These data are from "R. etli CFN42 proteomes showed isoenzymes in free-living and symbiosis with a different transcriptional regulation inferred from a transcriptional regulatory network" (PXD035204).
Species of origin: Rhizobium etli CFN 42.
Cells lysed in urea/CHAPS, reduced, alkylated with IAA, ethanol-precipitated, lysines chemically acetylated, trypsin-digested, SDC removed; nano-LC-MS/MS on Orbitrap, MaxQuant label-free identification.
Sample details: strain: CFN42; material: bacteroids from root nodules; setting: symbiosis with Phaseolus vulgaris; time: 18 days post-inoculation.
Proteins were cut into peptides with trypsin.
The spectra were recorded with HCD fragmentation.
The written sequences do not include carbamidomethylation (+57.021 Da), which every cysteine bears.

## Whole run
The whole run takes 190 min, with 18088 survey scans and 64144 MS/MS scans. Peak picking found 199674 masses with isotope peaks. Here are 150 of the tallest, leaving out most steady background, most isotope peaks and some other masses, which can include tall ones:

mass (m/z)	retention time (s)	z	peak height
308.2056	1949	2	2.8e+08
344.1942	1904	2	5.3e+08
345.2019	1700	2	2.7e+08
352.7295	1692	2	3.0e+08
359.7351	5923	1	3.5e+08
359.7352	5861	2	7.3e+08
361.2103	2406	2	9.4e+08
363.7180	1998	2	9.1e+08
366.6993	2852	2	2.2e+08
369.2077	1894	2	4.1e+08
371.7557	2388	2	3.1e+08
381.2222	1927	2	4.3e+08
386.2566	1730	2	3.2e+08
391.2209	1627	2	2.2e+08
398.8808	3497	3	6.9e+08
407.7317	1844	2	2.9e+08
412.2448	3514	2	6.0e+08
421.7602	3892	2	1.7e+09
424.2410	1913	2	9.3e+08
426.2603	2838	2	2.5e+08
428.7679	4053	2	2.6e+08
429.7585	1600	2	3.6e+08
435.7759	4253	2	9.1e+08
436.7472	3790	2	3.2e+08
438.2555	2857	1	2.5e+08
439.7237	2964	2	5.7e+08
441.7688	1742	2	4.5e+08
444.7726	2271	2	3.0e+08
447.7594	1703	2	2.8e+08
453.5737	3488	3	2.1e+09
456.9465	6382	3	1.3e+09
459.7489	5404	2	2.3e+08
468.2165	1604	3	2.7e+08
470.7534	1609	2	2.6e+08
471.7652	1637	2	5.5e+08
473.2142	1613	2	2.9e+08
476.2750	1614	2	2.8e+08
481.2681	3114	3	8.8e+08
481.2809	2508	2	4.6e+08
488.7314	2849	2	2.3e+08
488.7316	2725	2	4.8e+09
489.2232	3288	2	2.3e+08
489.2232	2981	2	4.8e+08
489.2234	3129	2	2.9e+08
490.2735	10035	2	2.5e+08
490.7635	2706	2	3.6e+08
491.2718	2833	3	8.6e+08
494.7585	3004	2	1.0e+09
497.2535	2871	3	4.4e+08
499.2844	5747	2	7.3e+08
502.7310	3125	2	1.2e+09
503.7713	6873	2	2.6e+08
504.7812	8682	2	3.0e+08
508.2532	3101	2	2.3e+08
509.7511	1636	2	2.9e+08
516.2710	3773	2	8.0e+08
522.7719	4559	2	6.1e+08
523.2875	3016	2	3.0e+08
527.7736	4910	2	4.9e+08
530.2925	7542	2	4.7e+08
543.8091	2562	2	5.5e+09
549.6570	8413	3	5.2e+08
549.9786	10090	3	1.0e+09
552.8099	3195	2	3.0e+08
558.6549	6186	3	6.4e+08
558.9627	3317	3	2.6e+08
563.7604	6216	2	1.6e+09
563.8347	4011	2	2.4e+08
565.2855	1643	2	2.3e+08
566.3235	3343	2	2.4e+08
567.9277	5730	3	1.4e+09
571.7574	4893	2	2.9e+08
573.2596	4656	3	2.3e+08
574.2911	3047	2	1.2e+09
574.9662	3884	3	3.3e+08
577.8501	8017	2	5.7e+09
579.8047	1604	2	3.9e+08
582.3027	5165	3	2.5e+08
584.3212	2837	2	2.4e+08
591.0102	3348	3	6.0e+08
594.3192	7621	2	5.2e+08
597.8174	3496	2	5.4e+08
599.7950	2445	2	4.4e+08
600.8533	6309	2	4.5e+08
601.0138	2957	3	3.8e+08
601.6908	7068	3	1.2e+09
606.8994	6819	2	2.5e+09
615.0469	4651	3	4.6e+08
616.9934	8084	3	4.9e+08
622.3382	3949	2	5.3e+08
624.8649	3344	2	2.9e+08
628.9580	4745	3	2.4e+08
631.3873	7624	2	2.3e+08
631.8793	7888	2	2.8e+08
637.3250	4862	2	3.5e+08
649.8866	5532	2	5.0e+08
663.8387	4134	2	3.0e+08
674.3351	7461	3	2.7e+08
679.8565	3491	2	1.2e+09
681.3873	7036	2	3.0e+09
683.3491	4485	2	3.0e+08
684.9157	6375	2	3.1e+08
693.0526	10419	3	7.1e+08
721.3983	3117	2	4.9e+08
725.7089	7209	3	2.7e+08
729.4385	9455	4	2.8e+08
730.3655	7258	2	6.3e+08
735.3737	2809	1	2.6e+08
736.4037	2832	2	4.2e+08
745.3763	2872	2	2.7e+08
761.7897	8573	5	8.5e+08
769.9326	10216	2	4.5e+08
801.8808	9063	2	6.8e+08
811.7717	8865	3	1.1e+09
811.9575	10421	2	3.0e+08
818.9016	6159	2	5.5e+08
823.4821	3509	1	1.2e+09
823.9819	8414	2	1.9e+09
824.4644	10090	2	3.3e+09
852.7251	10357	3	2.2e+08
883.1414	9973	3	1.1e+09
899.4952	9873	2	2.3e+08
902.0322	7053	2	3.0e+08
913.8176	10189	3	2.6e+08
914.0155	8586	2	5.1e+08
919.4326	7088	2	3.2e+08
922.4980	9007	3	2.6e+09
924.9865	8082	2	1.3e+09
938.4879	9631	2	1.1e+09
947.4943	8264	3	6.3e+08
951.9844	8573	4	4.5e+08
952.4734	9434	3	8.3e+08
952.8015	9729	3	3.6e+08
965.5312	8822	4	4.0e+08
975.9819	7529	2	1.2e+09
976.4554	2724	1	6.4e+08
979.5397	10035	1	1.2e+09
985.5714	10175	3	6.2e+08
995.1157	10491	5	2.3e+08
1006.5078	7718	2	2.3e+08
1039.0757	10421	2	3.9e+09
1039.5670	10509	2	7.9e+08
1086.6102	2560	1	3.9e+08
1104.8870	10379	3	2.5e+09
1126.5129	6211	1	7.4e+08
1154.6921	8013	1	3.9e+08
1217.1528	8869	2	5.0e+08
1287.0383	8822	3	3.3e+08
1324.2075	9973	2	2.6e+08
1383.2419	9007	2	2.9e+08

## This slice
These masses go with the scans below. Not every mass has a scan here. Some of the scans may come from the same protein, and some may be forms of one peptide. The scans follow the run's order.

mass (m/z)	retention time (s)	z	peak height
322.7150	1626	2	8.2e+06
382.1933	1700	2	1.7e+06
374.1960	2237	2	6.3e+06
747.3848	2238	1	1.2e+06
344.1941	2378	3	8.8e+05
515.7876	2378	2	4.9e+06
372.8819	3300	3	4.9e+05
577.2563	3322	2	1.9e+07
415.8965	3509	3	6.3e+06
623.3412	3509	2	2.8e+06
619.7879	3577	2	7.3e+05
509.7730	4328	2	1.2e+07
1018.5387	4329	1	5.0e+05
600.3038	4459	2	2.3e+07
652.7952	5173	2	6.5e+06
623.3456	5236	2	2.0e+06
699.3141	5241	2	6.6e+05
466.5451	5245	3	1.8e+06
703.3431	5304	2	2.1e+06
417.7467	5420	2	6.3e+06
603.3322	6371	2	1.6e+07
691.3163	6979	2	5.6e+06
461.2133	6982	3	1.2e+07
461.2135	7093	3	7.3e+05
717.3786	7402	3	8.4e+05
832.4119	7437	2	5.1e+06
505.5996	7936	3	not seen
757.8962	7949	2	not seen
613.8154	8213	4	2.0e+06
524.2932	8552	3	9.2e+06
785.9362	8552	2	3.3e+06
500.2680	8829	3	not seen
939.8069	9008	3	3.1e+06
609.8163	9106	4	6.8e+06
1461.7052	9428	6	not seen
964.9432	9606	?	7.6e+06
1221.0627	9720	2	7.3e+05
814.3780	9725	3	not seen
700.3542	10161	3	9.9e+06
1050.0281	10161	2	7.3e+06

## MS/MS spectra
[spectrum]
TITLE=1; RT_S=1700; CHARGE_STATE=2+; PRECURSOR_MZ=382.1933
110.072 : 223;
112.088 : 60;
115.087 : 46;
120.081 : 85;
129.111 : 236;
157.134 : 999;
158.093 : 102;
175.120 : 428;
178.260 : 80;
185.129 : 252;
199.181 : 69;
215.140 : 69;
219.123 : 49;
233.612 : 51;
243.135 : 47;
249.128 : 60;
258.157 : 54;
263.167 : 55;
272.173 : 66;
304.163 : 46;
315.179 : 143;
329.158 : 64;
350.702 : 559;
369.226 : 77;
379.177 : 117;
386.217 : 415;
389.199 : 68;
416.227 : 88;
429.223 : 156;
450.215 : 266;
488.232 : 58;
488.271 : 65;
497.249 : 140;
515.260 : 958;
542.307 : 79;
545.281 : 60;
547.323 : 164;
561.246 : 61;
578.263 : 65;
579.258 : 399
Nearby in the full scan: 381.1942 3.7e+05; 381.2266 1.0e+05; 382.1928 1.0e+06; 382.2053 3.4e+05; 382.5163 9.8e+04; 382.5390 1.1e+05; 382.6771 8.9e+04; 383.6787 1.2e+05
Proposed peptide: ALEAGM[Oxidation]R
Reliability: 99%
Competing matches: nothing close
Protein: 3-deoxy-manno-octulosonate cytidylyltransferase (kdsB, Q2KDX9)
Peak identities:
112.09 → immonium R-NH3
157.13 → a2
158.09 → y1-NH3
175.12 → y1
185.13 → b2
258.16 → y2-CH4SO
315.18 → y3-CH4SO
379.18 → y3
386.22 → y4-CH4SO
450.22 → y4
515.26 → y5-CH4SO
561.25 → y5-H2O
579.26 → y5

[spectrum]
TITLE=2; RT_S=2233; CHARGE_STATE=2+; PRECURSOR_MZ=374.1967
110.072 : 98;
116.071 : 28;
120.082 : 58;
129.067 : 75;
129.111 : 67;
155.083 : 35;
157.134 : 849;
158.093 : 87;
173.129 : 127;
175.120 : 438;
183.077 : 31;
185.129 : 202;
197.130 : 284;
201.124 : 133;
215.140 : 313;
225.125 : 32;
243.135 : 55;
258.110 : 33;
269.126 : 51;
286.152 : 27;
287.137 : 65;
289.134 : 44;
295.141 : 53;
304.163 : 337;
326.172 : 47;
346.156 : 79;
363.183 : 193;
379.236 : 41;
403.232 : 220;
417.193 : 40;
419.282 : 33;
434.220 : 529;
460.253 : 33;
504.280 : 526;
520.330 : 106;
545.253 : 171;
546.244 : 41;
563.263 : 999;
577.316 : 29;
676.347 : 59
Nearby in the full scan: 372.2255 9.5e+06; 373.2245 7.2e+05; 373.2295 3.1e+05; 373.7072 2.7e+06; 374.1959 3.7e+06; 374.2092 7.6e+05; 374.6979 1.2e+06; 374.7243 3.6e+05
Relative to scan 1, this peptide measures about 15.99 Da lighter. Recurring here: that scan's b2 and y1. Shifted by that mass: that scan's y3 to 363.18, y4 to 434.22, y5 to 563.26.
Proposed peptide: ALEAGMR
Reliability: 99%
Competing matches: nothing close
Protein: 3-deoxy-manno-octulosonate cytidylyltransferase (kdsB, Q2KDX9)
Peak identities:
129.07 → int(AG)
157.13 → a2
158.09 → y1-NH3
175.12 → y1
185.13 → b2
215.14 → int(LE-CO)
225.13 → int(LE-H2O)
243.14 → int(LE)
258.11 → int(EAG)
289.13 → y2-NH3
346.16 → y3-NH3
363.18 → y3
417.19 → y4-NH3
434.22 → y4
545.25 → y5-H2O
563.26 → y5
676.35 → y6

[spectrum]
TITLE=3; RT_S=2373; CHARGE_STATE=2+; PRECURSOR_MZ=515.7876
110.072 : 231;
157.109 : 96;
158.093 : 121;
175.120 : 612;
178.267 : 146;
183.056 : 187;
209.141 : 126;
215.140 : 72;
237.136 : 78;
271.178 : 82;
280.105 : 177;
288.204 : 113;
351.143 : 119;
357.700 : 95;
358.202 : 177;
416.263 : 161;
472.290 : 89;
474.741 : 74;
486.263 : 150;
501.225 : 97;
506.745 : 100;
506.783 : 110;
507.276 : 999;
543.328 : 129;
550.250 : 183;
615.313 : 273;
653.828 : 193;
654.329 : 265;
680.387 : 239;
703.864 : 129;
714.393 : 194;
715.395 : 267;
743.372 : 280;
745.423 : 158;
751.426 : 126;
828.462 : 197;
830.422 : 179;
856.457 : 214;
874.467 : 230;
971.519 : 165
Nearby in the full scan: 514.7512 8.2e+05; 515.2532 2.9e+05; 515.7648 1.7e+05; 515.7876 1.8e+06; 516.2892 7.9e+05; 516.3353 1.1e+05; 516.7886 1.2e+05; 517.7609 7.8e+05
Proposed peptide: RESLEQLR
Reliability: 99%
Competing matches: nothing close
Protein: 3-deoxy-manno-octulosonate cytidylyltransferase (kdsB, Q2KDX9)
Peak identities:
157.11 → y1-H2O
158.09 → y1-NH3
175.12 → y1
271.18 → y2-NH3
288.20 → y2
416.26 → y3
506.78 → precursor-H2O^2+
507.28 → precursor-NH3^2+
615.31 → b5
743.37 → b6
745.42 → y6
828.46 → a7
856.46 → b7
874.47 → y7

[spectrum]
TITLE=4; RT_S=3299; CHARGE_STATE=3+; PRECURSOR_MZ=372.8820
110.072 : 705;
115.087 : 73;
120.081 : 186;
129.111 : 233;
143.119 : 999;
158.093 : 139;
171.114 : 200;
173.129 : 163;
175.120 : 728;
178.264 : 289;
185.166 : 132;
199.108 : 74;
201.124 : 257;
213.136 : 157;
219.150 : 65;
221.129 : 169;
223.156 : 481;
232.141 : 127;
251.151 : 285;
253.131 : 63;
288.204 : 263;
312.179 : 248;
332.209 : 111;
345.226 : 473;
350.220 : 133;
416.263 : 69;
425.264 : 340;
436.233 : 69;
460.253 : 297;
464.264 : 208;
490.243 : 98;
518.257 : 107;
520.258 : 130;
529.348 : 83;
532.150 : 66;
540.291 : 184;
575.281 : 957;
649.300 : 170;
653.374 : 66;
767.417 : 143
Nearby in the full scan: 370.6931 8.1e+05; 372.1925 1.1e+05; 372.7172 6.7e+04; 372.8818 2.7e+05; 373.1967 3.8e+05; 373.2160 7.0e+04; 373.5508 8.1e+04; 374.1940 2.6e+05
Proposed peptide: HIVNLDHLR
Reliability: 99%
Competing matches: nothing close
Protein: Protein translocase subunit SecA (secA, Q2K3R7)
Peak identities:
110.07 → immonium H
158.09 → y1-NH3
175.12 → y1
213.14 → y3^2+
223.16 → a2
251.15 → b2
288.20 → y2
332.21 → b3-H2O
350.22 → b3
425.26 → y3
464.26 → b4
540.29 → y4
653.37 → y5
767.42 → y6

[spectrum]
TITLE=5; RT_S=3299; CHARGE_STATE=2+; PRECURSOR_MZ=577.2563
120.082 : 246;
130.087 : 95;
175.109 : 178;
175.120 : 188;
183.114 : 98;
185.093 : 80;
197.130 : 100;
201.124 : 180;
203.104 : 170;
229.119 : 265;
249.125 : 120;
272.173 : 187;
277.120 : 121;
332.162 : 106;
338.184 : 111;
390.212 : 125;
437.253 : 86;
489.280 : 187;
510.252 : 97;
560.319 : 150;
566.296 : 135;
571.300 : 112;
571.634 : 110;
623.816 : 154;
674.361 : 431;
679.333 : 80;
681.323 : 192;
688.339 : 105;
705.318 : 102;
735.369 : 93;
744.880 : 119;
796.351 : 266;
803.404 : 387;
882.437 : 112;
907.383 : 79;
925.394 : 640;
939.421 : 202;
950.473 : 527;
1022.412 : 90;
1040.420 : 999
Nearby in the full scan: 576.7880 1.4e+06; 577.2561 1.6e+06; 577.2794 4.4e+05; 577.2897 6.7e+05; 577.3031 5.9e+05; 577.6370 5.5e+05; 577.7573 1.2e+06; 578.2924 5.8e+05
Proposed peptide: IDEDDEVYR
Reliability: 50%
Competing matches: LDEDDEVYR (prob. 50%)
The I/L forms fit the peaks equally well.
Protein: Protein translocase subunit SecA (secA, Q2K3R7)
Peak identities for the first candidate:
175.12 → y1
201.12 → a2
229.12 → b2
332.16 → y5-H2O^2+
338.18 → y2
437.25 → y3
566.30 → y4
681.32 → y5
796.35 → y6
907.38 → y7-H2O
925.39 → y7
1022.41 → y8-H2O
1040.42 → y8
Likely co-fragmented peptide: TTFENAVNTR/2 at m/z 576.79, with b2 203.10, y3 390.21, y4 489.28, y5 560.32, y6 674.36, y7 803.40, y8 950.47

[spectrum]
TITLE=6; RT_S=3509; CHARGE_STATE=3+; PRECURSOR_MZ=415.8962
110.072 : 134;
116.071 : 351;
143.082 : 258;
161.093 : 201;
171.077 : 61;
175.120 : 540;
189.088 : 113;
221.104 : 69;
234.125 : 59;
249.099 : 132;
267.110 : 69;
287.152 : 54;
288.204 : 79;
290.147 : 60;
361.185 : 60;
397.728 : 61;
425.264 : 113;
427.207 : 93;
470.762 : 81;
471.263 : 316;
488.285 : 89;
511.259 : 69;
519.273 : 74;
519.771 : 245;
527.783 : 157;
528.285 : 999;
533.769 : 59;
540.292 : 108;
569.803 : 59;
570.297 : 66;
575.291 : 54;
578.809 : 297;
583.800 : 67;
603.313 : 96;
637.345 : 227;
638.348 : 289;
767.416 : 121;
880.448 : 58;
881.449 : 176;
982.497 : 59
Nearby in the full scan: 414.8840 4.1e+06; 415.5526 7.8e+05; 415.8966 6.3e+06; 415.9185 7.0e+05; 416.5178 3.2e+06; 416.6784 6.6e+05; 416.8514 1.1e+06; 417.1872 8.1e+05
Compared with scan 4, this peptide measures about 129.04 Da heavier. The peaks in common include that scan's y1, y2, y3, y4 and y6.
Proposed peptide: EHIVNLDHLR
Reliability: 99%
Competing matches: nothing close
Protein: Protein translocase subunit SecA (secA, Q2K3R7)
Peak identities:
110.07 → immonium H
175.12 → y1
249.10 → b2-H2O
267.11 → b2
288.20 → y2
425.26 → y3
540.29 → y4
575.29 → b5-H2O
767.42 → y6

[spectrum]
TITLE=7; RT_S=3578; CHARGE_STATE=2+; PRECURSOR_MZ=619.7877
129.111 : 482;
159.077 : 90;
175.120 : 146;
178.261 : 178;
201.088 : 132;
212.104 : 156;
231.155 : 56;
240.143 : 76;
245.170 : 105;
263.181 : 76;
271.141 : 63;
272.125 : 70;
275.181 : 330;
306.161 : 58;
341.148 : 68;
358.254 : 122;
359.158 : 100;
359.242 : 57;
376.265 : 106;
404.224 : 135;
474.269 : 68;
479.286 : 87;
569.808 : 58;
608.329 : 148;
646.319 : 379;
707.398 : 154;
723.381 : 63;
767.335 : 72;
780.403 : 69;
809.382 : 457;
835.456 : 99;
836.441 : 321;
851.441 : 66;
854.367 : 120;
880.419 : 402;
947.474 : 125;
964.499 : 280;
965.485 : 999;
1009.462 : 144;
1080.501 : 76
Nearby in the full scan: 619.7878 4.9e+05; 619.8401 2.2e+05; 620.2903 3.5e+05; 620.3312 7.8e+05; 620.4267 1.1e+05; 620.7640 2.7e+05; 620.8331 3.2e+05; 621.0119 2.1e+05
Proposed peptide: ASAEAYGDDALR
Reliability: 99%
Competing matches: nothing close
Protein: Hypothetical conserved protein (RHE_CH00348, Q2KDB6)
Peak identities:
159.08 → b2
175.12 → y1
212.10 → b3-H2O
272.13 → int(AEA)
341.15 → b4-H2O
359.16 → b4
359.24 → y3
474.27 → y4
646.32 → y6
809.38 → y7
880.42 → y8
1009.46 → y9
1080.50 → y10

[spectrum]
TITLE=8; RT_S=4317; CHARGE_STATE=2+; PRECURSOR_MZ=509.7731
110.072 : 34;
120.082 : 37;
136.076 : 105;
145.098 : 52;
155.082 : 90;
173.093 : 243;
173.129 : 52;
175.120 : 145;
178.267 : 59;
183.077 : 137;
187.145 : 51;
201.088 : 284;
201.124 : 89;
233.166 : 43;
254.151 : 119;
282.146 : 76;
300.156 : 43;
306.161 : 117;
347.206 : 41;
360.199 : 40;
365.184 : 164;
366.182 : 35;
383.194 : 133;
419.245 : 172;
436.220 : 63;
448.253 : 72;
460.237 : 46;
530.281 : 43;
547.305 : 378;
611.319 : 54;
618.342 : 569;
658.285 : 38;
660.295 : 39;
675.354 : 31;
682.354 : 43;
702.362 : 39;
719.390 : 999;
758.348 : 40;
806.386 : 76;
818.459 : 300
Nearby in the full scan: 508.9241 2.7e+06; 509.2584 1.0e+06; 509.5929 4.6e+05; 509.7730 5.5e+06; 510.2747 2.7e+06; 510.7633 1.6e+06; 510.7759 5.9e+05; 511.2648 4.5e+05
Proposed peptide: EAVTAQLMR
Reliability: 99%
Competing matches: nothing close
Protein: Protein translocase subunit SecA (secA, Q2K3R7)
Peak identities:
173.09 → a2
173.13 → int(VT-CO)
175.12 → y1
183.08 → b2-H2O
201.09 → b2
201.12 → int(VT)
282.15 → b3-H2O
300.16 → b3
306.16 → y2
360.20 → y6^2+
383.19 → b4-H2O
419.25 → y3
530.28 → y4-NH3
547.31 → y4
618.34 → y5
702.36 → y6-NH3
719.39 → y6
818.46 → y7
Likely co-fragmented peptide: VEHYEIAAYTTAR/3 at m/z 508.59, with y3 347.21, y4 448.25, y5 611.32, b5 658.29, y6 682.35

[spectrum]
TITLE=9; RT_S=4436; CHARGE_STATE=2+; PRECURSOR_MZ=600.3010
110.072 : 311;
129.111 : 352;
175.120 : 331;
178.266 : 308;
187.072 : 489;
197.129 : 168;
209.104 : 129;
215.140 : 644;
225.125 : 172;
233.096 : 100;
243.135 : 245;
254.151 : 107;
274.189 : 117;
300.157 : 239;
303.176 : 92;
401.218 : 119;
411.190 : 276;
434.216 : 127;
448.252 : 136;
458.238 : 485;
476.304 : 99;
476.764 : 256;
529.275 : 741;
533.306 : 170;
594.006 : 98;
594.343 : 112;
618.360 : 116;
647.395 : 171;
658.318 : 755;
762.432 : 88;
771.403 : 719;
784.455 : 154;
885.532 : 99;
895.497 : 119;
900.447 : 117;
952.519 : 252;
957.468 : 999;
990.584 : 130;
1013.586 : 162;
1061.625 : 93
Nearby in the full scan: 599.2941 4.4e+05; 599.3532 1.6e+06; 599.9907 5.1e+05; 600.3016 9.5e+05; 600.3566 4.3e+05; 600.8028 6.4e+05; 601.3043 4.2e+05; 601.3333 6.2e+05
Proposed peptide: ELGELEAGPER
Reliability: 50%
Competing matches: ELGEIEAGPER (prob. 50%)
The I/L forms fit the peaks equally well.
Protein: Protein translocase subunit SecA (secA, Q2K3R7)
Peak identities for the first candidate:
175.12 → y1
187.07 → int(GE)
215.14 → a2
225.13 → b2-H2O
243.14 → b2
300.16 → b3
401.22 → y3
411.19 → b4-H2O
458.24 → y4
529.28 → y5
658.32 → y6
771.40 → y7
900.45 → y8
957.47 → y9

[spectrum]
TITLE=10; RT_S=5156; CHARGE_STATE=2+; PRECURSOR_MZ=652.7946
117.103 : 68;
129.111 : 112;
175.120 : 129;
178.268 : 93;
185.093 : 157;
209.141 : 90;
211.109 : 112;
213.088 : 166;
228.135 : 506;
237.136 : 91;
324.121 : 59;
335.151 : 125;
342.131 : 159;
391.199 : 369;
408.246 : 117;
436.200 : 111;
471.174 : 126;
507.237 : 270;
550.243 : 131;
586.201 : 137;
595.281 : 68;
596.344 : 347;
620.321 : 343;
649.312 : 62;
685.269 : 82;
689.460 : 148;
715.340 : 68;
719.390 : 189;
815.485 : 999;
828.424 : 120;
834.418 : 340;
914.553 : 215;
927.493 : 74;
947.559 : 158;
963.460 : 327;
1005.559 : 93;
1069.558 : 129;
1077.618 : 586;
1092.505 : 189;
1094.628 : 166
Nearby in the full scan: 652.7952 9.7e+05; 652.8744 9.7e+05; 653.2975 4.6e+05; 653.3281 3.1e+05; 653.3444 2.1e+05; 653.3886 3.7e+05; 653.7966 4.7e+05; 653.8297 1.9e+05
Proposed peptide: DPEEDVLATCR
Reliability: 99%
Competing matches: nothing close
Protein: Probable oxidoreductase protein, aldo/keto reductase family (RHE_CH00266, Q2KDJ7)
Peak identities:
175.12 → y1
185.09 → a2
213.09 → b2
324.12 → b3-H2O
335.15 → y2
342.13 → b3
436.20 → y3
471.17 → b4
507.24 → y4
586.20 → b5
595.28 → y10^2+
620.32 → y5
685.27 → b6
719.39 → y6
834.42 → y7
963.46 → y8
1092.51 → y9

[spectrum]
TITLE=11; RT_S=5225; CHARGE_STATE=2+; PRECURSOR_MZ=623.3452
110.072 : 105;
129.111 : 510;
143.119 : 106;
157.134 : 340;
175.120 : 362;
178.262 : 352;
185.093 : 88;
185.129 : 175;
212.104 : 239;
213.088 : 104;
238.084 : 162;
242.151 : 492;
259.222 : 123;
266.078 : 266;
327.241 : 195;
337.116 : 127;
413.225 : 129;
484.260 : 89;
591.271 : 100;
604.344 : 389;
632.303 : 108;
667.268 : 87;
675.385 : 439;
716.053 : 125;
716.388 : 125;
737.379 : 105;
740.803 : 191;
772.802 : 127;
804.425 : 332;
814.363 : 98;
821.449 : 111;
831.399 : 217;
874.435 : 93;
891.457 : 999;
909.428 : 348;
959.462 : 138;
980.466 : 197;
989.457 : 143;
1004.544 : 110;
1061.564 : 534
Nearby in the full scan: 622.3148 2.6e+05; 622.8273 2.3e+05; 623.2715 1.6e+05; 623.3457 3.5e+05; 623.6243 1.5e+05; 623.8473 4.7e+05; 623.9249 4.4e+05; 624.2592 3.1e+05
Proposed peptide: ALGLSEAGSATIR
Reliability: 99%
Competing matches: nothing close
Protein: Probable oxidoreductase protein, aldo/keto reductase family (RHE_CH00266, Q2KDJ7)
Peak identities:
157.13 → a2
175.12 → y1
185.13 → b2
242.15 → b3
604.34 → y6
675.39 → y7
804.43 → y8
874.44 → y9-NH3
891.46 → y9
1004.54 → y10
1061.56 → y11

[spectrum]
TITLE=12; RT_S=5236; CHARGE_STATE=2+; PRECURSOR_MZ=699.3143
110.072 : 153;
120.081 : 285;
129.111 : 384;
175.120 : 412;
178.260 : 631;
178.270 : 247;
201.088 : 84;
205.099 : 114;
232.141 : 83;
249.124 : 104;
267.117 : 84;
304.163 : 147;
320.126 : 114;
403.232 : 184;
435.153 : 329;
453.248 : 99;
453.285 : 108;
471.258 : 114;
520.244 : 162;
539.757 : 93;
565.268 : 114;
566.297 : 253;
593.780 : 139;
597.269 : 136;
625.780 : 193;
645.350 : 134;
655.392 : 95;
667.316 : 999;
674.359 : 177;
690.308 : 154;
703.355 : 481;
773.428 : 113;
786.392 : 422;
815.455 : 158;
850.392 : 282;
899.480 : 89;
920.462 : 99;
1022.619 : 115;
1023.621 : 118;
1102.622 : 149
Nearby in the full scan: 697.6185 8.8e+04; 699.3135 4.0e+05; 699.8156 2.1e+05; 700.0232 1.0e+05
Proposed peptide: FGDDIM[Oxidation]HYVER
Reliability: 99%
Competing matches: nothing close
Protein: Protein translocase subunit SecA (secA, Q2K3R7)
Peak identities:
110.07 → immonium H
120.08 → immonium F
175.12 → y1
205.10 → b2
304.16 → y2
320.13 → b3
403.23 → y3
435.15 → b4
539.76 → y8^2+
565.27 → y9-CH4SO^2+
566.30 → y4
593.78 → y10-CH4SO^2+
597.27 → y9^2+
625.78 → y10^2+
667.32 → precursor-CH4SO^2+
690.31 → precursor-H2O^2+
703.36 → y5
786.39 → y6-CH4SO
850.39 → y6
899.48 → y7-CH4SO

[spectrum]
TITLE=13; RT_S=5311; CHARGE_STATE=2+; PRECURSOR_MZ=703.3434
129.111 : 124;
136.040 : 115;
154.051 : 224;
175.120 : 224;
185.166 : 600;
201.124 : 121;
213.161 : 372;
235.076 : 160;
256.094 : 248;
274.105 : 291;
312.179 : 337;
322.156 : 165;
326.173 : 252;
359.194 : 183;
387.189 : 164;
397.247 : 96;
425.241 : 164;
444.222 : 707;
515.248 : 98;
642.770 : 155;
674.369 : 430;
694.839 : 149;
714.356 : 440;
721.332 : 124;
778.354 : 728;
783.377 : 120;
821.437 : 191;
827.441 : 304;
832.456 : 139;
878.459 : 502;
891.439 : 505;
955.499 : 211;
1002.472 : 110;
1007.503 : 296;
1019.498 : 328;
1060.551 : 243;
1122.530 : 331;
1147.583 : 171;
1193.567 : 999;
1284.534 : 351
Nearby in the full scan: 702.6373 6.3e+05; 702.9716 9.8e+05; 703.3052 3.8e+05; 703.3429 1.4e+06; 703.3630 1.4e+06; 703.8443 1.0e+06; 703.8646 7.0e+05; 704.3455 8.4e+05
Proposed peptide: GTDIQLGGNLDM[Oxidation]R
Reliability: 99%
Competing matches: nothing close
Protein: Protein translocase subunit SecA (secA, Q2K3R7)
Peak identities:
175.12 → y1
256.09 → b3-H2O
274.11 → b3
322.16 → y2
359.19 → a4
387.19 → b4
515.25 → b5
714.36 → y7-CH4SO
721.33 → y6
778.35 → y7
827.44 → y8-CH4SO
891.44 → y8
955.50 → y9-CH4SO
1002.47 → y9-NH3
1019.50 → y9

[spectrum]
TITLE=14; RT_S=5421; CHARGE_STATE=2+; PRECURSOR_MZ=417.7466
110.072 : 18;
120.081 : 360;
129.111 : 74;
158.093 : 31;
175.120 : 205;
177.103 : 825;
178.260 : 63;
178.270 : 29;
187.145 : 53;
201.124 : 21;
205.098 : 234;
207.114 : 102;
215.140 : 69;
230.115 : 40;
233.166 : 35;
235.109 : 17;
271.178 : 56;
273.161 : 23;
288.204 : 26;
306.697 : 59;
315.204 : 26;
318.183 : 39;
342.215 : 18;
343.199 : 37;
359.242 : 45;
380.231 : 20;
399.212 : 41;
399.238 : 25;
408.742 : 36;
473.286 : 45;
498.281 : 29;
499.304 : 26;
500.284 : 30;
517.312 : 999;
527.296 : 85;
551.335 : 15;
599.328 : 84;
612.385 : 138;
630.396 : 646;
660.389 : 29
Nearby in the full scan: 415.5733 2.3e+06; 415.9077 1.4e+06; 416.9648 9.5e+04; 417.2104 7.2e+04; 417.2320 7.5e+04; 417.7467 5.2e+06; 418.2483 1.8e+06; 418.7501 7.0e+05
Proposed peptide: GFLTGAIR
Reliability: 80%
Competing matches: nothing close
Protein: Probable oxidoreductase protein, aldo/keto reductase family (RHE_CH00266, Q2KDJ7), if the peptide is right
Peak identities:
120.08 → immonium F
158.09 → y1-NH3
175.12 → y1
177.10 → a2
187.15 → int(LT-CO)
205.10 → b2
215.14 → int(LT)
230.12 → int(TGA)
271.18 → y2-NH3
288.20 → y2
306.70 → y6-H2O^2+
318.18 → b3
342.22 → y3-NH3
343.20 → int(LTGA)
359.24 → y3
380.23 → y7-H2O^2+
399.24 → y4-NH3
408.74 → precursor-H2O^2+
499.30 → y5-H2O
500.28 → y5-NH3
517.31 → y5
612.39 → y6-H2O
630.40 → y6

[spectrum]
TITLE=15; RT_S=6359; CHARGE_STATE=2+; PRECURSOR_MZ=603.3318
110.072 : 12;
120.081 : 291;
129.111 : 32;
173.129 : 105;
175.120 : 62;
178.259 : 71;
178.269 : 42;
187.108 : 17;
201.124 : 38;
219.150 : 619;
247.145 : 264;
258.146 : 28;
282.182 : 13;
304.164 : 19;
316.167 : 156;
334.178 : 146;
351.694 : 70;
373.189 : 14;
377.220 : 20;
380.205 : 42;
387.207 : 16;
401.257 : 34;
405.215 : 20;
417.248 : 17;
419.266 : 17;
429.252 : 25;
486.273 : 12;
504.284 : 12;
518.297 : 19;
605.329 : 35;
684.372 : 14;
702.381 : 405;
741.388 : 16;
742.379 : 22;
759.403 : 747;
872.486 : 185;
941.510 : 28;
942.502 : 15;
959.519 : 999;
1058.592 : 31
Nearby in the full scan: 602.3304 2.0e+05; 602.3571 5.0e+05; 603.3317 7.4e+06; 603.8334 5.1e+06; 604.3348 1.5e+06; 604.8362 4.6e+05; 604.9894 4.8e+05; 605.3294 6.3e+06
Proposed peptide: FVSLGPSTLER
Reliability: 99%
Competing matches: nothing close
Protein: 3-deoxy-manno-octulosonate cytidylyltransferase (kdsB, Q2KDX9)
Peak identities:
120.08 → immonium F
173.13 → int(SL-CO)
175.12 → y1
187.11 → int(VS)
201.12 → int(SL)
219.15 → a2
247.15 → b2
258.15 → int(SLG)
304.16 → y2
316.17 → b3-H2O
334.18 → b3
351.69 → y6^2+
380.21 → y7^2+
417.25 → y3
429.25 → b4-H2O
486.27 → b5-H2O
504.28 → b5
518.30 → y4
605.33 → y5
684.37 → y6-H2O
702.38 → y6
741.39 → y7-H2O
742.38 → y7-NH3
759.40 → y7
872.49 → y8
941.51 → y9-H2O
942.50 → y9-NH3
959.52 → y9
1058.59 → y10

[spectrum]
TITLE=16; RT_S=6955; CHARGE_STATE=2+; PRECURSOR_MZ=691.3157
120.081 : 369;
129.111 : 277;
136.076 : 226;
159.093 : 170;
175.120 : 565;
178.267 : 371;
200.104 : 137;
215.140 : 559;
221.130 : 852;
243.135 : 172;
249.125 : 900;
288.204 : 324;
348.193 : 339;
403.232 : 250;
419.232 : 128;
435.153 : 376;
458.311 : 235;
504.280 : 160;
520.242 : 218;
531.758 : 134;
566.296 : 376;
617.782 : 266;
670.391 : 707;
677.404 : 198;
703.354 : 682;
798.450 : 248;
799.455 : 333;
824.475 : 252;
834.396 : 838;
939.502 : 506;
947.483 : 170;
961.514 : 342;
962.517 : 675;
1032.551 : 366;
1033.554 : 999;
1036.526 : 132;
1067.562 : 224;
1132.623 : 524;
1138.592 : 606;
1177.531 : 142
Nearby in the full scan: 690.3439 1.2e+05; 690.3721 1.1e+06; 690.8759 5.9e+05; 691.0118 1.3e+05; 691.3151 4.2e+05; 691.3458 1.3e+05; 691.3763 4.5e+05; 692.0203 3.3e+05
Compared with scan 12, the neutral mass is about 16.00 Da lighter. The peaks in common include scan 12's b4, y1, y3, y4 and y5. Moved by the same mass, divided by the ion's charge: that scan's y6 to 834.40, y8^2+ to 531.76, y10^2+ to 617.78.
Proposed peptide: FGDDIMHYVER
Reliability: 99%
Competing matches: nothing close
Protein: Protein translocase subunit SecA (secA, Q2K3R7)
Peak identities:
120.08 → immonium F
136.08 → immonium Y
175.12 → y1
403.23 → y3
435.15 → b4
531.76 → y8^2+
566.30 → y4
617.78 → y10^2+
703.35 → y5
834.40 → y6
947.48 → y7
1177.53 → y9

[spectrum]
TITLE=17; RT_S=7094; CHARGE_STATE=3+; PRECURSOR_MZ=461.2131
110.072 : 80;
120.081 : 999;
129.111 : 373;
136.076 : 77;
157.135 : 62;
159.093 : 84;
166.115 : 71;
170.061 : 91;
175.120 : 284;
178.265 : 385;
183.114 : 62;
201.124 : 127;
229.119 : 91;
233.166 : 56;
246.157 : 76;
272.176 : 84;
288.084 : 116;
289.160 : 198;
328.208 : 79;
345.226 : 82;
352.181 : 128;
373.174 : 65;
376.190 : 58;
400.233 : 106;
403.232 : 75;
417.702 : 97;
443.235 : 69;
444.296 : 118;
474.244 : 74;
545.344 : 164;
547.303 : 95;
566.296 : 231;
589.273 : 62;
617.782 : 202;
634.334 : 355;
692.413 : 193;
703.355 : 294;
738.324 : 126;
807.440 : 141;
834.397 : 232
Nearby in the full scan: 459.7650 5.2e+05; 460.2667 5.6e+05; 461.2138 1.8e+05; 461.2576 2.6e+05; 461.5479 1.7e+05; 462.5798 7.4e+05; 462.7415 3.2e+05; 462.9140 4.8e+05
Same neutral mass as scan 16, in a different charge state, but 2 min later. The peaks in common include that scan's y1, y3, y4, y5, y6 and y10^2+.
Proposed peptide: FGDDIMHYVER
Reliability: 99%
Competing matches: nothing close
Protein: Protein translocase subunit SecA (secA, Q2K3R7)
Peak identities:
110.07 → immonium H
120.08 → immonium F
136.08 → immonium Y
175.12 → y1
288.08 → int(GDD)
352.18 → y5^2+
403.23 → y3
417.70 → y6^2+
474.24 → y7^2+
566.30 → y4
589.27 → y9^2+
617.78 → y10^2+
703.36 → y5
834.40 → y6
Likely co-fragmented peptide: LDFTVIGR/2 at m/z 460.77, with b2 229.12, y3 345.23, b3 376.19, y4 444.30, y5 545.34, y6 692.41, y7 807.44

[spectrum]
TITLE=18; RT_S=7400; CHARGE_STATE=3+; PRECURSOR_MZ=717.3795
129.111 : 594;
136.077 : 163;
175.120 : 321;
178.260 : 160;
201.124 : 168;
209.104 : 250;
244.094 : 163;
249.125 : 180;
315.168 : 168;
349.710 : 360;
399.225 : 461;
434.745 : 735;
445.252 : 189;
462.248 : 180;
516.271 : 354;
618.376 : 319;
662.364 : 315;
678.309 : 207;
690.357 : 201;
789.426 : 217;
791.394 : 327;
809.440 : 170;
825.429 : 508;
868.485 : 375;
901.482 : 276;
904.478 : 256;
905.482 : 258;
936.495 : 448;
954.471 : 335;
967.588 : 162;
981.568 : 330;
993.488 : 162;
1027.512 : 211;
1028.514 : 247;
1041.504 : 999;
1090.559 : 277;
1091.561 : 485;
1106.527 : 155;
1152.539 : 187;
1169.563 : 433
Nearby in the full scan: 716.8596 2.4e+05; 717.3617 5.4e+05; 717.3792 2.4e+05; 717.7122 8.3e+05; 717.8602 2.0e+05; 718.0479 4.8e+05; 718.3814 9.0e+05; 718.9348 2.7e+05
Proposed peptide: AHAVHPIAALQSEYSLWTR
Reliability: 99%
Competing matches: nothing close
Protein: Probable oxidoreductase protein, aldo/keto reductase family (RHE_CH00266, Q2KDJ7)
Peak identities:
136.08 → immonium Y
175.12 → y1
201.12 → int(SL)
209.10 → b2
399.23 → b8^2+
434.75 → b9^2+
462.25 → y3
516.27 → b5
662.36 → y5
825.43 → y6
868.49 → b9
954.47 → y7
981.57 → b10
1041.50 → y8
1152.54 → y9-NH3
1169.56 → y9
Likely co-fragmented peptide: GEGVWLITESGER/2 at m/z 716.86, with b3 244.09, y6 678.31, y7 791.39, y8 904.48, y9 1090.56

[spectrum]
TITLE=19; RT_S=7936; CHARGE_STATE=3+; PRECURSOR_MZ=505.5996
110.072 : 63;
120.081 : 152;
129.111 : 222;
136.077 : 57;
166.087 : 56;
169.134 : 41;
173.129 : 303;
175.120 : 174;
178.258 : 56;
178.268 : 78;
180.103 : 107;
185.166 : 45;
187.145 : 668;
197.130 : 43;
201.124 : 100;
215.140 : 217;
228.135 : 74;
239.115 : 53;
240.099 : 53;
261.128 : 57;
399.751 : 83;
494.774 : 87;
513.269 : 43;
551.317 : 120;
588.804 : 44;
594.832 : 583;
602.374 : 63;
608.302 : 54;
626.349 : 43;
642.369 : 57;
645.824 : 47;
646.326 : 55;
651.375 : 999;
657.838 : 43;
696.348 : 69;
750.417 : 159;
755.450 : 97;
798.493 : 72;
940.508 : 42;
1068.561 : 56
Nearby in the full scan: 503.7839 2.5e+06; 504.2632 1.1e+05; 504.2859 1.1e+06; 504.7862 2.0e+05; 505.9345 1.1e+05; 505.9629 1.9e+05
Proposed peptide: SIVM[Oxidation]QTLDHLWR
Reliability: 90%
Competing matches: nothing close
Protein: Protein translocase subunit SecA (secA, Q2K3R7)
Peak identities:
110.07 → immonium H
173.13 → a2
175.12 → y1
201.12 → b2
608.30 → y9^2+
657.84 → y10^2+
940.51 → y7
1068.56 → y8

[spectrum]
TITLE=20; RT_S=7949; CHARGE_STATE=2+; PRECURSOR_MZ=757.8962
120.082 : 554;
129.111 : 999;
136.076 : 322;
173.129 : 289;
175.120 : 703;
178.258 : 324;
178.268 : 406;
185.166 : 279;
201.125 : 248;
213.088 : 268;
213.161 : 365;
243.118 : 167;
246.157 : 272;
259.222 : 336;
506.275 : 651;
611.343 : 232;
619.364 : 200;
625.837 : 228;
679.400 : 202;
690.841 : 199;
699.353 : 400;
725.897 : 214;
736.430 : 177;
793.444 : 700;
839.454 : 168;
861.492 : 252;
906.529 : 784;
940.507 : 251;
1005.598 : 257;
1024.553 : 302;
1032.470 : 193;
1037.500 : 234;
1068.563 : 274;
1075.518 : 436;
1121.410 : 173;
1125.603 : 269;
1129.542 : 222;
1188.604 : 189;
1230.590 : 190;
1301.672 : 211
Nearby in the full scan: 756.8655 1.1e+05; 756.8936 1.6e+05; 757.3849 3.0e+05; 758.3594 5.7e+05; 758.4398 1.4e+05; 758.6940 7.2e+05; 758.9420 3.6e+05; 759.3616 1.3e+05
Same neutral mass as scan 19, at another charge and at about the same time. The peaks in common include scan 19's b2, y1, y7 and y8.
Proposed peptide: SIVM[Oxidation]QTLDHLWR
Reliability: 99%
Competing matches: nothing close
Protein: Protein translocase subunit SecA (secA, Q2K3R7)
Peak identities:
173.13 → a2
175.12 → y1
201.13 → b2
611.34 → y4
725.90 → precursor-CH4SO^2+
839.45 → y6
940.51 → y7
1068.56 → y8

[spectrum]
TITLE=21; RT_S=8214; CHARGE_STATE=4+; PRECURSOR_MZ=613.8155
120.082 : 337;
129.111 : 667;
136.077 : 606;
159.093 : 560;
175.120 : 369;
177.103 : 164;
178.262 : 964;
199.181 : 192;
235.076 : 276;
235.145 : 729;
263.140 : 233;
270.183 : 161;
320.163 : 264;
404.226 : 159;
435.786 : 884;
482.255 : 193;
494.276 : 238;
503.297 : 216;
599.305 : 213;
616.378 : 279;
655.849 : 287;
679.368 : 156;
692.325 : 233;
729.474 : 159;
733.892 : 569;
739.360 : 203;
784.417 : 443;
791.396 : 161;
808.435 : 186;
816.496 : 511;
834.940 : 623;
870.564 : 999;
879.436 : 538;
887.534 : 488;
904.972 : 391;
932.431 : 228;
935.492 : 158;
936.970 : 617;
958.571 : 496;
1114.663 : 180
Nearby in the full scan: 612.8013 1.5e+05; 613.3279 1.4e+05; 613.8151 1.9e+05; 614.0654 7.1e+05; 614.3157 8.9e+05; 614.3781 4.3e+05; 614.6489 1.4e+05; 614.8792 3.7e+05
Proposed peptide: VYGFLGM[Oxidation]TTGVIVHGLSDEERR
Reliability: 90%
Competing matches: nothing close
Protein: Protein translocase subunit SecA (secA, Q2K3R7)
Peak identities:
120.08 → immonium F
136.08 → immonium Y
175.12 → y1
235.15 → a2
263.14 → b2
270.18 → int(GVI)
320.16 → b3
599.31 → y10^2+
655.85 → y11^2+
733.89 → y13^2+
784.42 → y14^2+
834.94 → y15^2+
904.97 → y17-CH4SO^2+
936.97 → y17^2+

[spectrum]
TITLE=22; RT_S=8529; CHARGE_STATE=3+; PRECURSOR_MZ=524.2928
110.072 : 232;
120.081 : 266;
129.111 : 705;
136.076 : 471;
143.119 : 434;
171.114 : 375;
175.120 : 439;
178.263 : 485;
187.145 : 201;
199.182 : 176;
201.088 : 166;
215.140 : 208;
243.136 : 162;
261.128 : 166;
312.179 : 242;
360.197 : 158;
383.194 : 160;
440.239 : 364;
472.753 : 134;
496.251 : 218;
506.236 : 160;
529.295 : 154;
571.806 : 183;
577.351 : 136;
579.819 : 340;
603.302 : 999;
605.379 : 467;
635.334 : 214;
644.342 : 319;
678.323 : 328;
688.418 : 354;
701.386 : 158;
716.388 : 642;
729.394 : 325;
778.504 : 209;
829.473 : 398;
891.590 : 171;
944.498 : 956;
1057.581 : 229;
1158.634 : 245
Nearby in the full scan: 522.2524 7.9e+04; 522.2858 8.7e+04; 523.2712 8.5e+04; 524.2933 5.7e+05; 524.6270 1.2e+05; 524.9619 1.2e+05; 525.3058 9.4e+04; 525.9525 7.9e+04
Proposed peptide: LGIETIDLLYQHR
Reliability: 99%
Competing matches: nothing close
Protein: Probable oxidoreductase protein, aldo/keto reductase family (RHE_CH00266, Q2KDJ7)
Peak identities:
110.07 → immonium H
136.08 → immonium Y
143.12 → a2
171.11 → b2
175.12 → y1
187.15 → int(TI-CO)
215.14 → int(TI)
243.14 → int(IE)
312.18 → y2
440.24 → y3
472.75 → y7^2+
529.30 → y8^2+
579.82 → y9^2+
603.30 → y4
635.33 → y10-H2O^2+
644.34 → y10^2+
716.39 → y5
729.39 → y12^2+
829.47 → y6
944.50 → y7
1057.58 → y8
1158.63 → y9

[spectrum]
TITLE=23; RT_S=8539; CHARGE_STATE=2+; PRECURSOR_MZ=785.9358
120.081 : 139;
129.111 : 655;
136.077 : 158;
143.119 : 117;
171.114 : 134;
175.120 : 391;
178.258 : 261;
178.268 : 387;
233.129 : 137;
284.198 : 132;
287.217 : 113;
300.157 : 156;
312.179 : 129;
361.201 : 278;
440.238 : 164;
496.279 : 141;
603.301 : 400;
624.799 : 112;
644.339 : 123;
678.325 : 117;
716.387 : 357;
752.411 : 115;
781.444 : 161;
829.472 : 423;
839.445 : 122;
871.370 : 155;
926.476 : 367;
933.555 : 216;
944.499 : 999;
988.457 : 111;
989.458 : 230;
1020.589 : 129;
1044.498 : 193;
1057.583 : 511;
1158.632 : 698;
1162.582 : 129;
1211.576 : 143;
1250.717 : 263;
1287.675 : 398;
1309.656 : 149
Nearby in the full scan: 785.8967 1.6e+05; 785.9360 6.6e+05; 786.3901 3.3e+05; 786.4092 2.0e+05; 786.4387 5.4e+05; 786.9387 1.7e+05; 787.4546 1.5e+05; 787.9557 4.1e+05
Same neutral mass as scan 22, in a different charge state and at about the same time. Recurring here: scan 22's y3, y4, y5, y6, y7, y8, y9 and y10^2+.
Proposed peptide: LGIETIDLLYQHR
Reliability: 99%
Competing matches: nothing close
Protein: Probable oxidoreductase protein, aldo/keto reductase family (RHE_CH00266, Q2KDJ7)
Peak identities:
136.08 → immonium Y
143.12 → a2
171.11 → b2
175.12 → y1
284.20 → b3
300.16 → int(GIE)
312.18 → y2
440.24 → y3
496.28 → b5-H2O
603.30 → y4
644.34 → y10^2+
716.39 → y5
829.47 → y6
944.50 → y7
1057.58 → y8
1158.63 → y9
1287.68 → y10

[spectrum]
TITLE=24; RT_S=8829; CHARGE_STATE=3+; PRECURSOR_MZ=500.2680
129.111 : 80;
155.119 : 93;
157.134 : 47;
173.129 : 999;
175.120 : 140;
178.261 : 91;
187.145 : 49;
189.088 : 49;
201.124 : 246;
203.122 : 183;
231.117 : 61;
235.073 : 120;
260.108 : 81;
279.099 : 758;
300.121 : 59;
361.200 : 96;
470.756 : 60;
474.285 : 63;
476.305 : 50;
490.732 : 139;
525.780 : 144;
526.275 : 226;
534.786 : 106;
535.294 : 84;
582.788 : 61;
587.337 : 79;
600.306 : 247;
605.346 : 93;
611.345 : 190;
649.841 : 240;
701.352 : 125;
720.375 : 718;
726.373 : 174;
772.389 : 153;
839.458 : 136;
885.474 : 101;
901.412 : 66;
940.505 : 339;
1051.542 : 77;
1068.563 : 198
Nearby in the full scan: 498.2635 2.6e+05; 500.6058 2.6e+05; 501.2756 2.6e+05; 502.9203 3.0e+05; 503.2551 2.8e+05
Relative to scan 19, this peptide measures about 15.99 Da lighter. Recurring here: that scan's b2, y1, y7 and y8. Shifted by that mass, divided by the ion's charge: that scan's y9^2+ to 600.31, y10^2+ to 649.84.
Proposed peptide: SIVMQTLDHLWR
Reliability: 99%
Competing matches: nothing close
Protein: Protein translocase subunit SecA (secA, Q2K3R7)
Peak identities:
173.13 → a2
175.12 → y1
201.12 → b2
203.12 → int(VM-CO)
231.12 → int(VM)
260.11 → int(MQ)
361.20 → y2
470.76 → y7^2+
474.29 → y3
525.78 → y8-H2O^2+
526.28 → y8-NH3^2+
534.79 → y8^2+
600.31 → y9^2+
611.35 → y4
649.84 → y10^2+
726.37 → y5
839.46 → y6
940.51 → y7
1051.54 → y8-NH3
1068.56 → y8

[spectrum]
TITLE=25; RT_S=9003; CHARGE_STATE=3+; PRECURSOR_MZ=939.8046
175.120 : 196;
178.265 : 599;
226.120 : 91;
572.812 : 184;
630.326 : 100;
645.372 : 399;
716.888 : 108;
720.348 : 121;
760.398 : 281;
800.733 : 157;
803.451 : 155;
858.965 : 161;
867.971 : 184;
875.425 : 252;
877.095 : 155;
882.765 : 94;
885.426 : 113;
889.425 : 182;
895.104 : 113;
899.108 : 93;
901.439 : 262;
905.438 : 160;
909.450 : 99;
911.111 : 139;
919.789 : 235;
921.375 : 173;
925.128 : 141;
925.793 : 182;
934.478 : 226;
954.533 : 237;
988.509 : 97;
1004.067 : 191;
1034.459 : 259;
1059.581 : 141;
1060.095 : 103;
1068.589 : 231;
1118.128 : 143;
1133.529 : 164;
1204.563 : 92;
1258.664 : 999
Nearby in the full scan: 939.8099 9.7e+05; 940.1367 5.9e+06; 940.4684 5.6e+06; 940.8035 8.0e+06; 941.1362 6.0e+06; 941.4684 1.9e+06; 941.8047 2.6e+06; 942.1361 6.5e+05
Proposed peptide: YHEQEAYIVAQAGVPGAVTIATNMAGR
Reliability: 90%
Competing matches: nothing close
Protein: Protein translocase subunit SecA (secA, Q2K3R7)
Peak identities:
175.12 → y1
226.12 → int(PGA)
720.35 → y7
921.38 → b7
934.48 → y9
1034.46 → b8
1133.53 → b9
1204.56 → b10
1258.66 → y13

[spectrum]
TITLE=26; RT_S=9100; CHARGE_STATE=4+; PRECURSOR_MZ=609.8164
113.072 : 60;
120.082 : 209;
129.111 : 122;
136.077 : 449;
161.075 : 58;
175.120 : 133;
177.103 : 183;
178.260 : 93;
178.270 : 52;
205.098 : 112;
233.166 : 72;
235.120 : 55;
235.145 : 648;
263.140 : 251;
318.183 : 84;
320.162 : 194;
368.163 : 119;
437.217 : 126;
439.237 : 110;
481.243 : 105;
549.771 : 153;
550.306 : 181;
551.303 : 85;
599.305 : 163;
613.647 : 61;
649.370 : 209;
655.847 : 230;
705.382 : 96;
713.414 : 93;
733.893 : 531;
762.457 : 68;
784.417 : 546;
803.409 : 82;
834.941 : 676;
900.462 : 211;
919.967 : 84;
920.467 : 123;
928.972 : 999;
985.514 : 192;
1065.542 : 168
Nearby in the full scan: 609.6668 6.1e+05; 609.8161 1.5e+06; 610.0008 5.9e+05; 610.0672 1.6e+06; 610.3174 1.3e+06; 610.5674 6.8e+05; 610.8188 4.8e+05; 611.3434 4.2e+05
Compared with scan 21, the neutral mass is about 16.00 Da lighter. Recurring here: scan 21's b2, b3, y1, y10^2+, y11^2+, y13^2+, y14^2+ and y15^2+. Shifted by that mass, divided by the ion's charge: that scan's y17^2+ to 928.97.
Proposed peptide: VYGFLGMTTGVIVHGLSDEERR
Reliability: 99%
Competing matches: nothing close
Protein: Protein translocase subunit SecA (secA, Q2K3R7)
Peak identities:
120.08 → immonium F
136.08 → immonium Y
175.12 → y1
177.10 → int(GF-CO)
205.10 → int(GF)
235.15 → a2
263.14 → b2
318.18 → int(GFL)
320.16 → b3
368.16 → int(YGF)
481.24 → y8^2+
549.77 → y9^2+
599.31 → y10^2+
655.85 → y11^2+
705.38 → y12^2+
733.89 → y13^2+
784.42 → y14^2+
834.94 → y15^2+
900.46 → y16^2+
919.97 → y17-H2O^2+
920.47 → y17-NH3^2+
928.97 → y17^2+
985.51 → y18^2+
Likely co-fragmented peptide: YVPHLPTAGEIVLFDR/3 at m/z 609.67, with y3 437.22, y5 649.37, y6 762.46, b10 1065.54

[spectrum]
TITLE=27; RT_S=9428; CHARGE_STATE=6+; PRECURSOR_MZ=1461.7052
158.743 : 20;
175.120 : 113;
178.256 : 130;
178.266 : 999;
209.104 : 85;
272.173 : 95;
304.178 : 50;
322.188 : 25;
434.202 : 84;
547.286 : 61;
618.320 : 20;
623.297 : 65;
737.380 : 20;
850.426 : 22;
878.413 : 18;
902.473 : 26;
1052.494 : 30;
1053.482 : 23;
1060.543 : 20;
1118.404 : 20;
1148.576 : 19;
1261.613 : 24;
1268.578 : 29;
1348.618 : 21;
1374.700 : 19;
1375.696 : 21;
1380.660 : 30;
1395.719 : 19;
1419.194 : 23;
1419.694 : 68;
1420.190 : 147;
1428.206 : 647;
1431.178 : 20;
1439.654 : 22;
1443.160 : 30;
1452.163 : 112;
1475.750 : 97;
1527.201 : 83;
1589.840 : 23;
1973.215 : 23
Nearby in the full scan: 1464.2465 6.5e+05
Proposed peptide: no peptide assigned

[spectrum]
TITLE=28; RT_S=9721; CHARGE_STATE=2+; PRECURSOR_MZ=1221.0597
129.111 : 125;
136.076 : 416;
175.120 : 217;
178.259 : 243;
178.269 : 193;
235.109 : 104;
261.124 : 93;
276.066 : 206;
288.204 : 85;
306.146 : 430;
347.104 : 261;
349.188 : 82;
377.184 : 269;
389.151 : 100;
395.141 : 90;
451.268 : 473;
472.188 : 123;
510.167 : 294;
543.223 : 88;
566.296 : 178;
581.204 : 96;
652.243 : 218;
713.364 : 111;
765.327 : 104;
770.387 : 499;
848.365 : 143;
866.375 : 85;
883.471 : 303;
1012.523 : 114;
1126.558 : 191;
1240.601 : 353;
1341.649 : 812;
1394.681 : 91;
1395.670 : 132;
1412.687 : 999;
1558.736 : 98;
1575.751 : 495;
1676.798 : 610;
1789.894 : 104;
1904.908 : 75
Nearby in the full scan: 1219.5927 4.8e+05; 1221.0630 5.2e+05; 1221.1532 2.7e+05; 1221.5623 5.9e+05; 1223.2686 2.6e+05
Proposed peptide: AAYACDITYATNNELGFDYLR
Reliability: 99%
Competing matches: nothing close
Protein: Protein translocase subunit SecA (secA, Q2K3R7)
Peak identities:
136.08 → immonium Y
175.12 → y1
235.11 → int(AY)
276.07 → int(CD)
288.20 → y2
306.15 → b3
347.10 → int(ACD)
349.19 → a4
377.18 → b4
389.15 → int(CDI)
395.14 → int(YAC)
451.27 → y3
510.17 → int(YACD)
566.30 → y4
652.24 → b6
713.36 → y5
765.33 → b7
770.39 → y6
848.37 → b8-H2O
866.38 → b8
883.47 → y7
1012.52 → y8
1126.56 → y9
1240.60 → y10
1341.65 → y11
1394.68 → y12-H2O
1395.67 → y12-NH3
1412.69 → y12
1558.74 → y13-NH3
1575.75 → y13
1676.80 → y14
1789.89 → y15
1904.91 → y16

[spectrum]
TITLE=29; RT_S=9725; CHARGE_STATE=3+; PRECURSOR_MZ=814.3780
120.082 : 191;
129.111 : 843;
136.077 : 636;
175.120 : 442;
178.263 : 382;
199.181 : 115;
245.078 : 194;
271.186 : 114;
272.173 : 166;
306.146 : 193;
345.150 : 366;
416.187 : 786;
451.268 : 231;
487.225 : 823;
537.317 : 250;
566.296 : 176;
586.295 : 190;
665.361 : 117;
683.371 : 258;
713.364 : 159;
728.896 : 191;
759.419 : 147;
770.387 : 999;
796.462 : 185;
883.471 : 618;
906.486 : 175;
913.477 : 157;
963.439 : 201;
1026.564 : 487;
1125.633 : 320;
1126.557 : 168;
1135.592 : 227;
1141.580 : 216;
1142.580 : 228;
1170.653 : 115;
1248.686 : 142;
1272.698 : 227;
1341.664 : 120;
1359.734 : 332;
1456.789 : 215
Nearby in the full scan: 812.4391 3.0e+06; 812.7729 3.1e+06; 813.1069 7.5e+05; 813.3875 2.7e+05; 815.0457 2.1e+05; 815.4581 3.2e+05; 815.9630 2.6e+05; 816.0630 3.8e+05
The same neutral mass as scan 28, at another charge and at about the same time. Shared peaks include that scan's b3, y1, y3, y4, y5, y6, y7 and y9.
Proposed peptide: AAYACDITYATNNELGFDYLR
Reliability: 90%
Competing matches: nothing close
Protein: Protein translocase subunit SecA (secA, Q2K3R7)
Peak identities:
120.08 → immonium F
136.08 → immonium Y
175.12 → y1
306.15 → b3
451.27 → y3
566.30 → y4
713.36 → y5
770.39 → y6
883.47 → y7
1126.56 → y9

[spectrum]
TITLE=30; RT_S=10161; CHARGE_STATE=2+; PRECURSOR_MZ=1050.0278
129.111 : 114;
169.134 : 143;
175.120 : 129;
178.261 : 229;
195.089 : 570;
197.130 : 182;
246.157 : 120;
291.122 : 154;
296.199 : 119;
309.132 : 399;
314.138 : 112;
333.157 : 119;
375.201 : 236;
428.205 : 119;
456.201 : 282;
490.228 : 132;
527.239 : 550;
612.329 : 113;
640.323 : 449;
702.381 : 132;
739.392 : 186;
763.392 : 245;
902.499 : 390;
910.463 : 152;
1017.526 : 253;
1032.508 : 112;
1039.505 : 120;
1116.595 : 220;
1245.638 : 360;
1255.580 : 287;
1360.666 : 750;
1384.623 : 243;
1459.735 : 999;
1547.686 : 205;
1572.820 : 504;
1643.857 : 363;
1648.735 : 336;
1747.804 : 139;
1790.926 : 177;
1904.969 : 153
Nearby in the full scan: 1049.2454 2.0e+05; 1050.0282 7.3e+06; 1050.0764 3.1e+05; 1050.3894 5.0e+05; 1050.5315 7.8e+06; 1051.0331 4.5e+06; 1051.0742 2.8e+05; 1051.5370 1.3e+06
Proposed peptide: GHNFAIVDEVDSILVDEAR
Reliability: 99%
Competing matches: nothing close
Protein: Protein translocase subunit SecA (secA, Q2K3R7)
Peak identities:
175.12 → y1
195.09 → b2
246.16 → y2
291.12 → b3-H2O
309.13 → b3
333.16 → int(NFA)
375.20 → y3
428.21 → a4
456.20 → b4
490.23 → y4
527.24 → b5
612.33 → a6
640.32 → b6
702.38 → y6
739.39 → b7
902.50 → y8
1017.53 → y9
1116.60 → y10
1245.64 → y11
1360.67 → y12
1459.74 → y13
1572.82 → y14
1643.86 → y15
1790.93 → y16
1904.97 → y17
Likely co-fragmented peptide: GVPVVTYESEEFPAFWSR/2 at m/z 1050.51, with y6 763.39, y7 910.46, y8 1039.51, y10 1255.58, y11 1384.62, y12 1547.69, y13 1648.74, y14 1747.80

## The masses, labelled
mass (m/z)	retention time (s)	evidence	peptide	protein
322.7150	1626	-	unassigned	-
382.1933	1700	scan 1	ALEAGM[Oxidation]R	kdsB
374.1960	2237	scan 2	ALEAGMR	kdsB
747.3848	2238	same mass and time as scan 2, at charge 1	ALEAGMR	kdsB
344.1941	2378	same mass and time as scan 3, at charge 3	RESLEQLR	kdsB
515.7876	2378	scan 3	RESLEQLR	kdsB
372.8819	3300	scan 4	HIVNLDHLR	secA
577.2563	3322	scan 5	IDEDDEVYR (I or L uncertain)	secA
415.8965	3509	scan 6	EHIVNLDHLR	secA
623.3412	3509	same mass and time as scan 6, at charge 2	EHIVNLDHLR	secA
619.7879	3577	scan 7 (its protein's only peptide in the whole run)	ASAEAYGDDALR	Hypothetical conserved protein (Q2KDB6) (rests on one peptide)
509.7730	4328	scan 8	EAVTAQLMR	secA
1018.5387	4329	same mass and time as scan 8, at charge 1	EAVTAQLMR	secA
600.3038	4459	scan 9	ELGELEAGPER (I or L uncertain)	secA
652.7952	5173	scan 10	DPEEDVLATCR	Probable oxidoreductase protein, aldo/keto reductase family (Q2KDJ7)
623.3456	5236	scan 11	ALGLSEAGSATIR	Probable oxidoreductase protein, aldo/keto reductase family (Q2KDJ7)
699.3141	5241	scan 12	FGDDIM[Oxidation]HYVER	secA
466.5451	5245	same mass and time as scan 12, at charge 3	FGDDIM[Oxidation]HYVER	secA
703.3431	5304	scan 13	GTDIQLGGNLDM[Oxidation]R	secA
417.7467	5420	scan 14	GFLTGAIR (uncertain)	Probable oxidoreductase protein, aldo/keto reductase family (Q2KDJ7), if the peptide is right
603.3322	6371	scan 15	FVSLGPSTLER	kdsB
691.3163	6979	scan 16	FGDDIMHYVER	secA
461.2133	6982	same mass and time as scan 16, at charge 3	FGDDIMHYVER	secA
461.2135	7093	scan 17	FGDDIMHYVER	secA
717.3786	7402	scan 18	AHAVHPIAALQSEYSLWTR	Probable oxidoreductase protein, aldo/keto reductase family (Q2KDJ7)
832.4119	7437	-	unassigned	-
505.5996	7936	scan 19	SIVM[Oxidation]QTLDHLWR	secA
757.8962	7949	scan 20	SIVM[Oxidation]QTLDHLWR	secA
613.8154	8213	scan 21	VYGFLGM[Oxidation]TTGVIVHGLSDEERR	secA
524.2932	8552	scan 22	LGIETIDLLYQHR	Probable oxidoreductase protein, aldo/keto reductase family (Q2KDJ7)
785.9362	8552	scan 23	LGIETIDLLYQHR	Probable oxidoreductase protein, aldo/keto reductase family (Q2KDJ7)
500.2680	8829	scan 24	SIVMQTLDHLWR	secA
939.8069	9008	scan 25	YHEQEAYIVAQAGVPGAVTIATNMAGR	secA
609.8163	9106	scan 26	VYGFLGMTTGVIVHGLSDEERR	secA
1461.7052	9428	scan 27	unassigned	-
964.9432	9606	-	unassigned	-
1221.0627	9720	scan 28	AAYACDITYATNNELGFDYLR	secA
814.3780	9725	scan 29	AAYACDITYATNNELGFDYLR	secA
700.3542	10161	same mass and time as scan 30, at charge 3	GHNFAIVDEVDSILVDEAR	secA
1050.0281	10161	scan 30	GHNFAIVDEVDSILVDEAR	secA

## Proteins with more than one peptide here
- Scans 1, 2, 3 and 15: 3 peptides of 3-deoxy-manno-octulosonate cytidylyltransferase (kdsB, Q2KDX9). These scans cover residues 195-220 of its 251 residues.
- Scans 4, 5, 6, 8, 9, 12, 13, 16, 17, 19, 20, 21, 24, 25, 26, 28, 29 and 30: 12 peptides of Protein translocase subunit SecA (secA, Q2K3R7). These scans cover residues 148-190, 204-222, 410-418, 473-512, 516-526, 749-781 and 815-823 of its 904 residues.
- Scans 10, 11, 18, 22 and 23: 4 peptides of Probable oxidoreductase protein, aldo/keto reductase family (RHE_CH00266, Q2KDJ7). These scans cover residues 116-128, 153-165 and 167-196 of its 331 residues. Scan 14 may belong here too.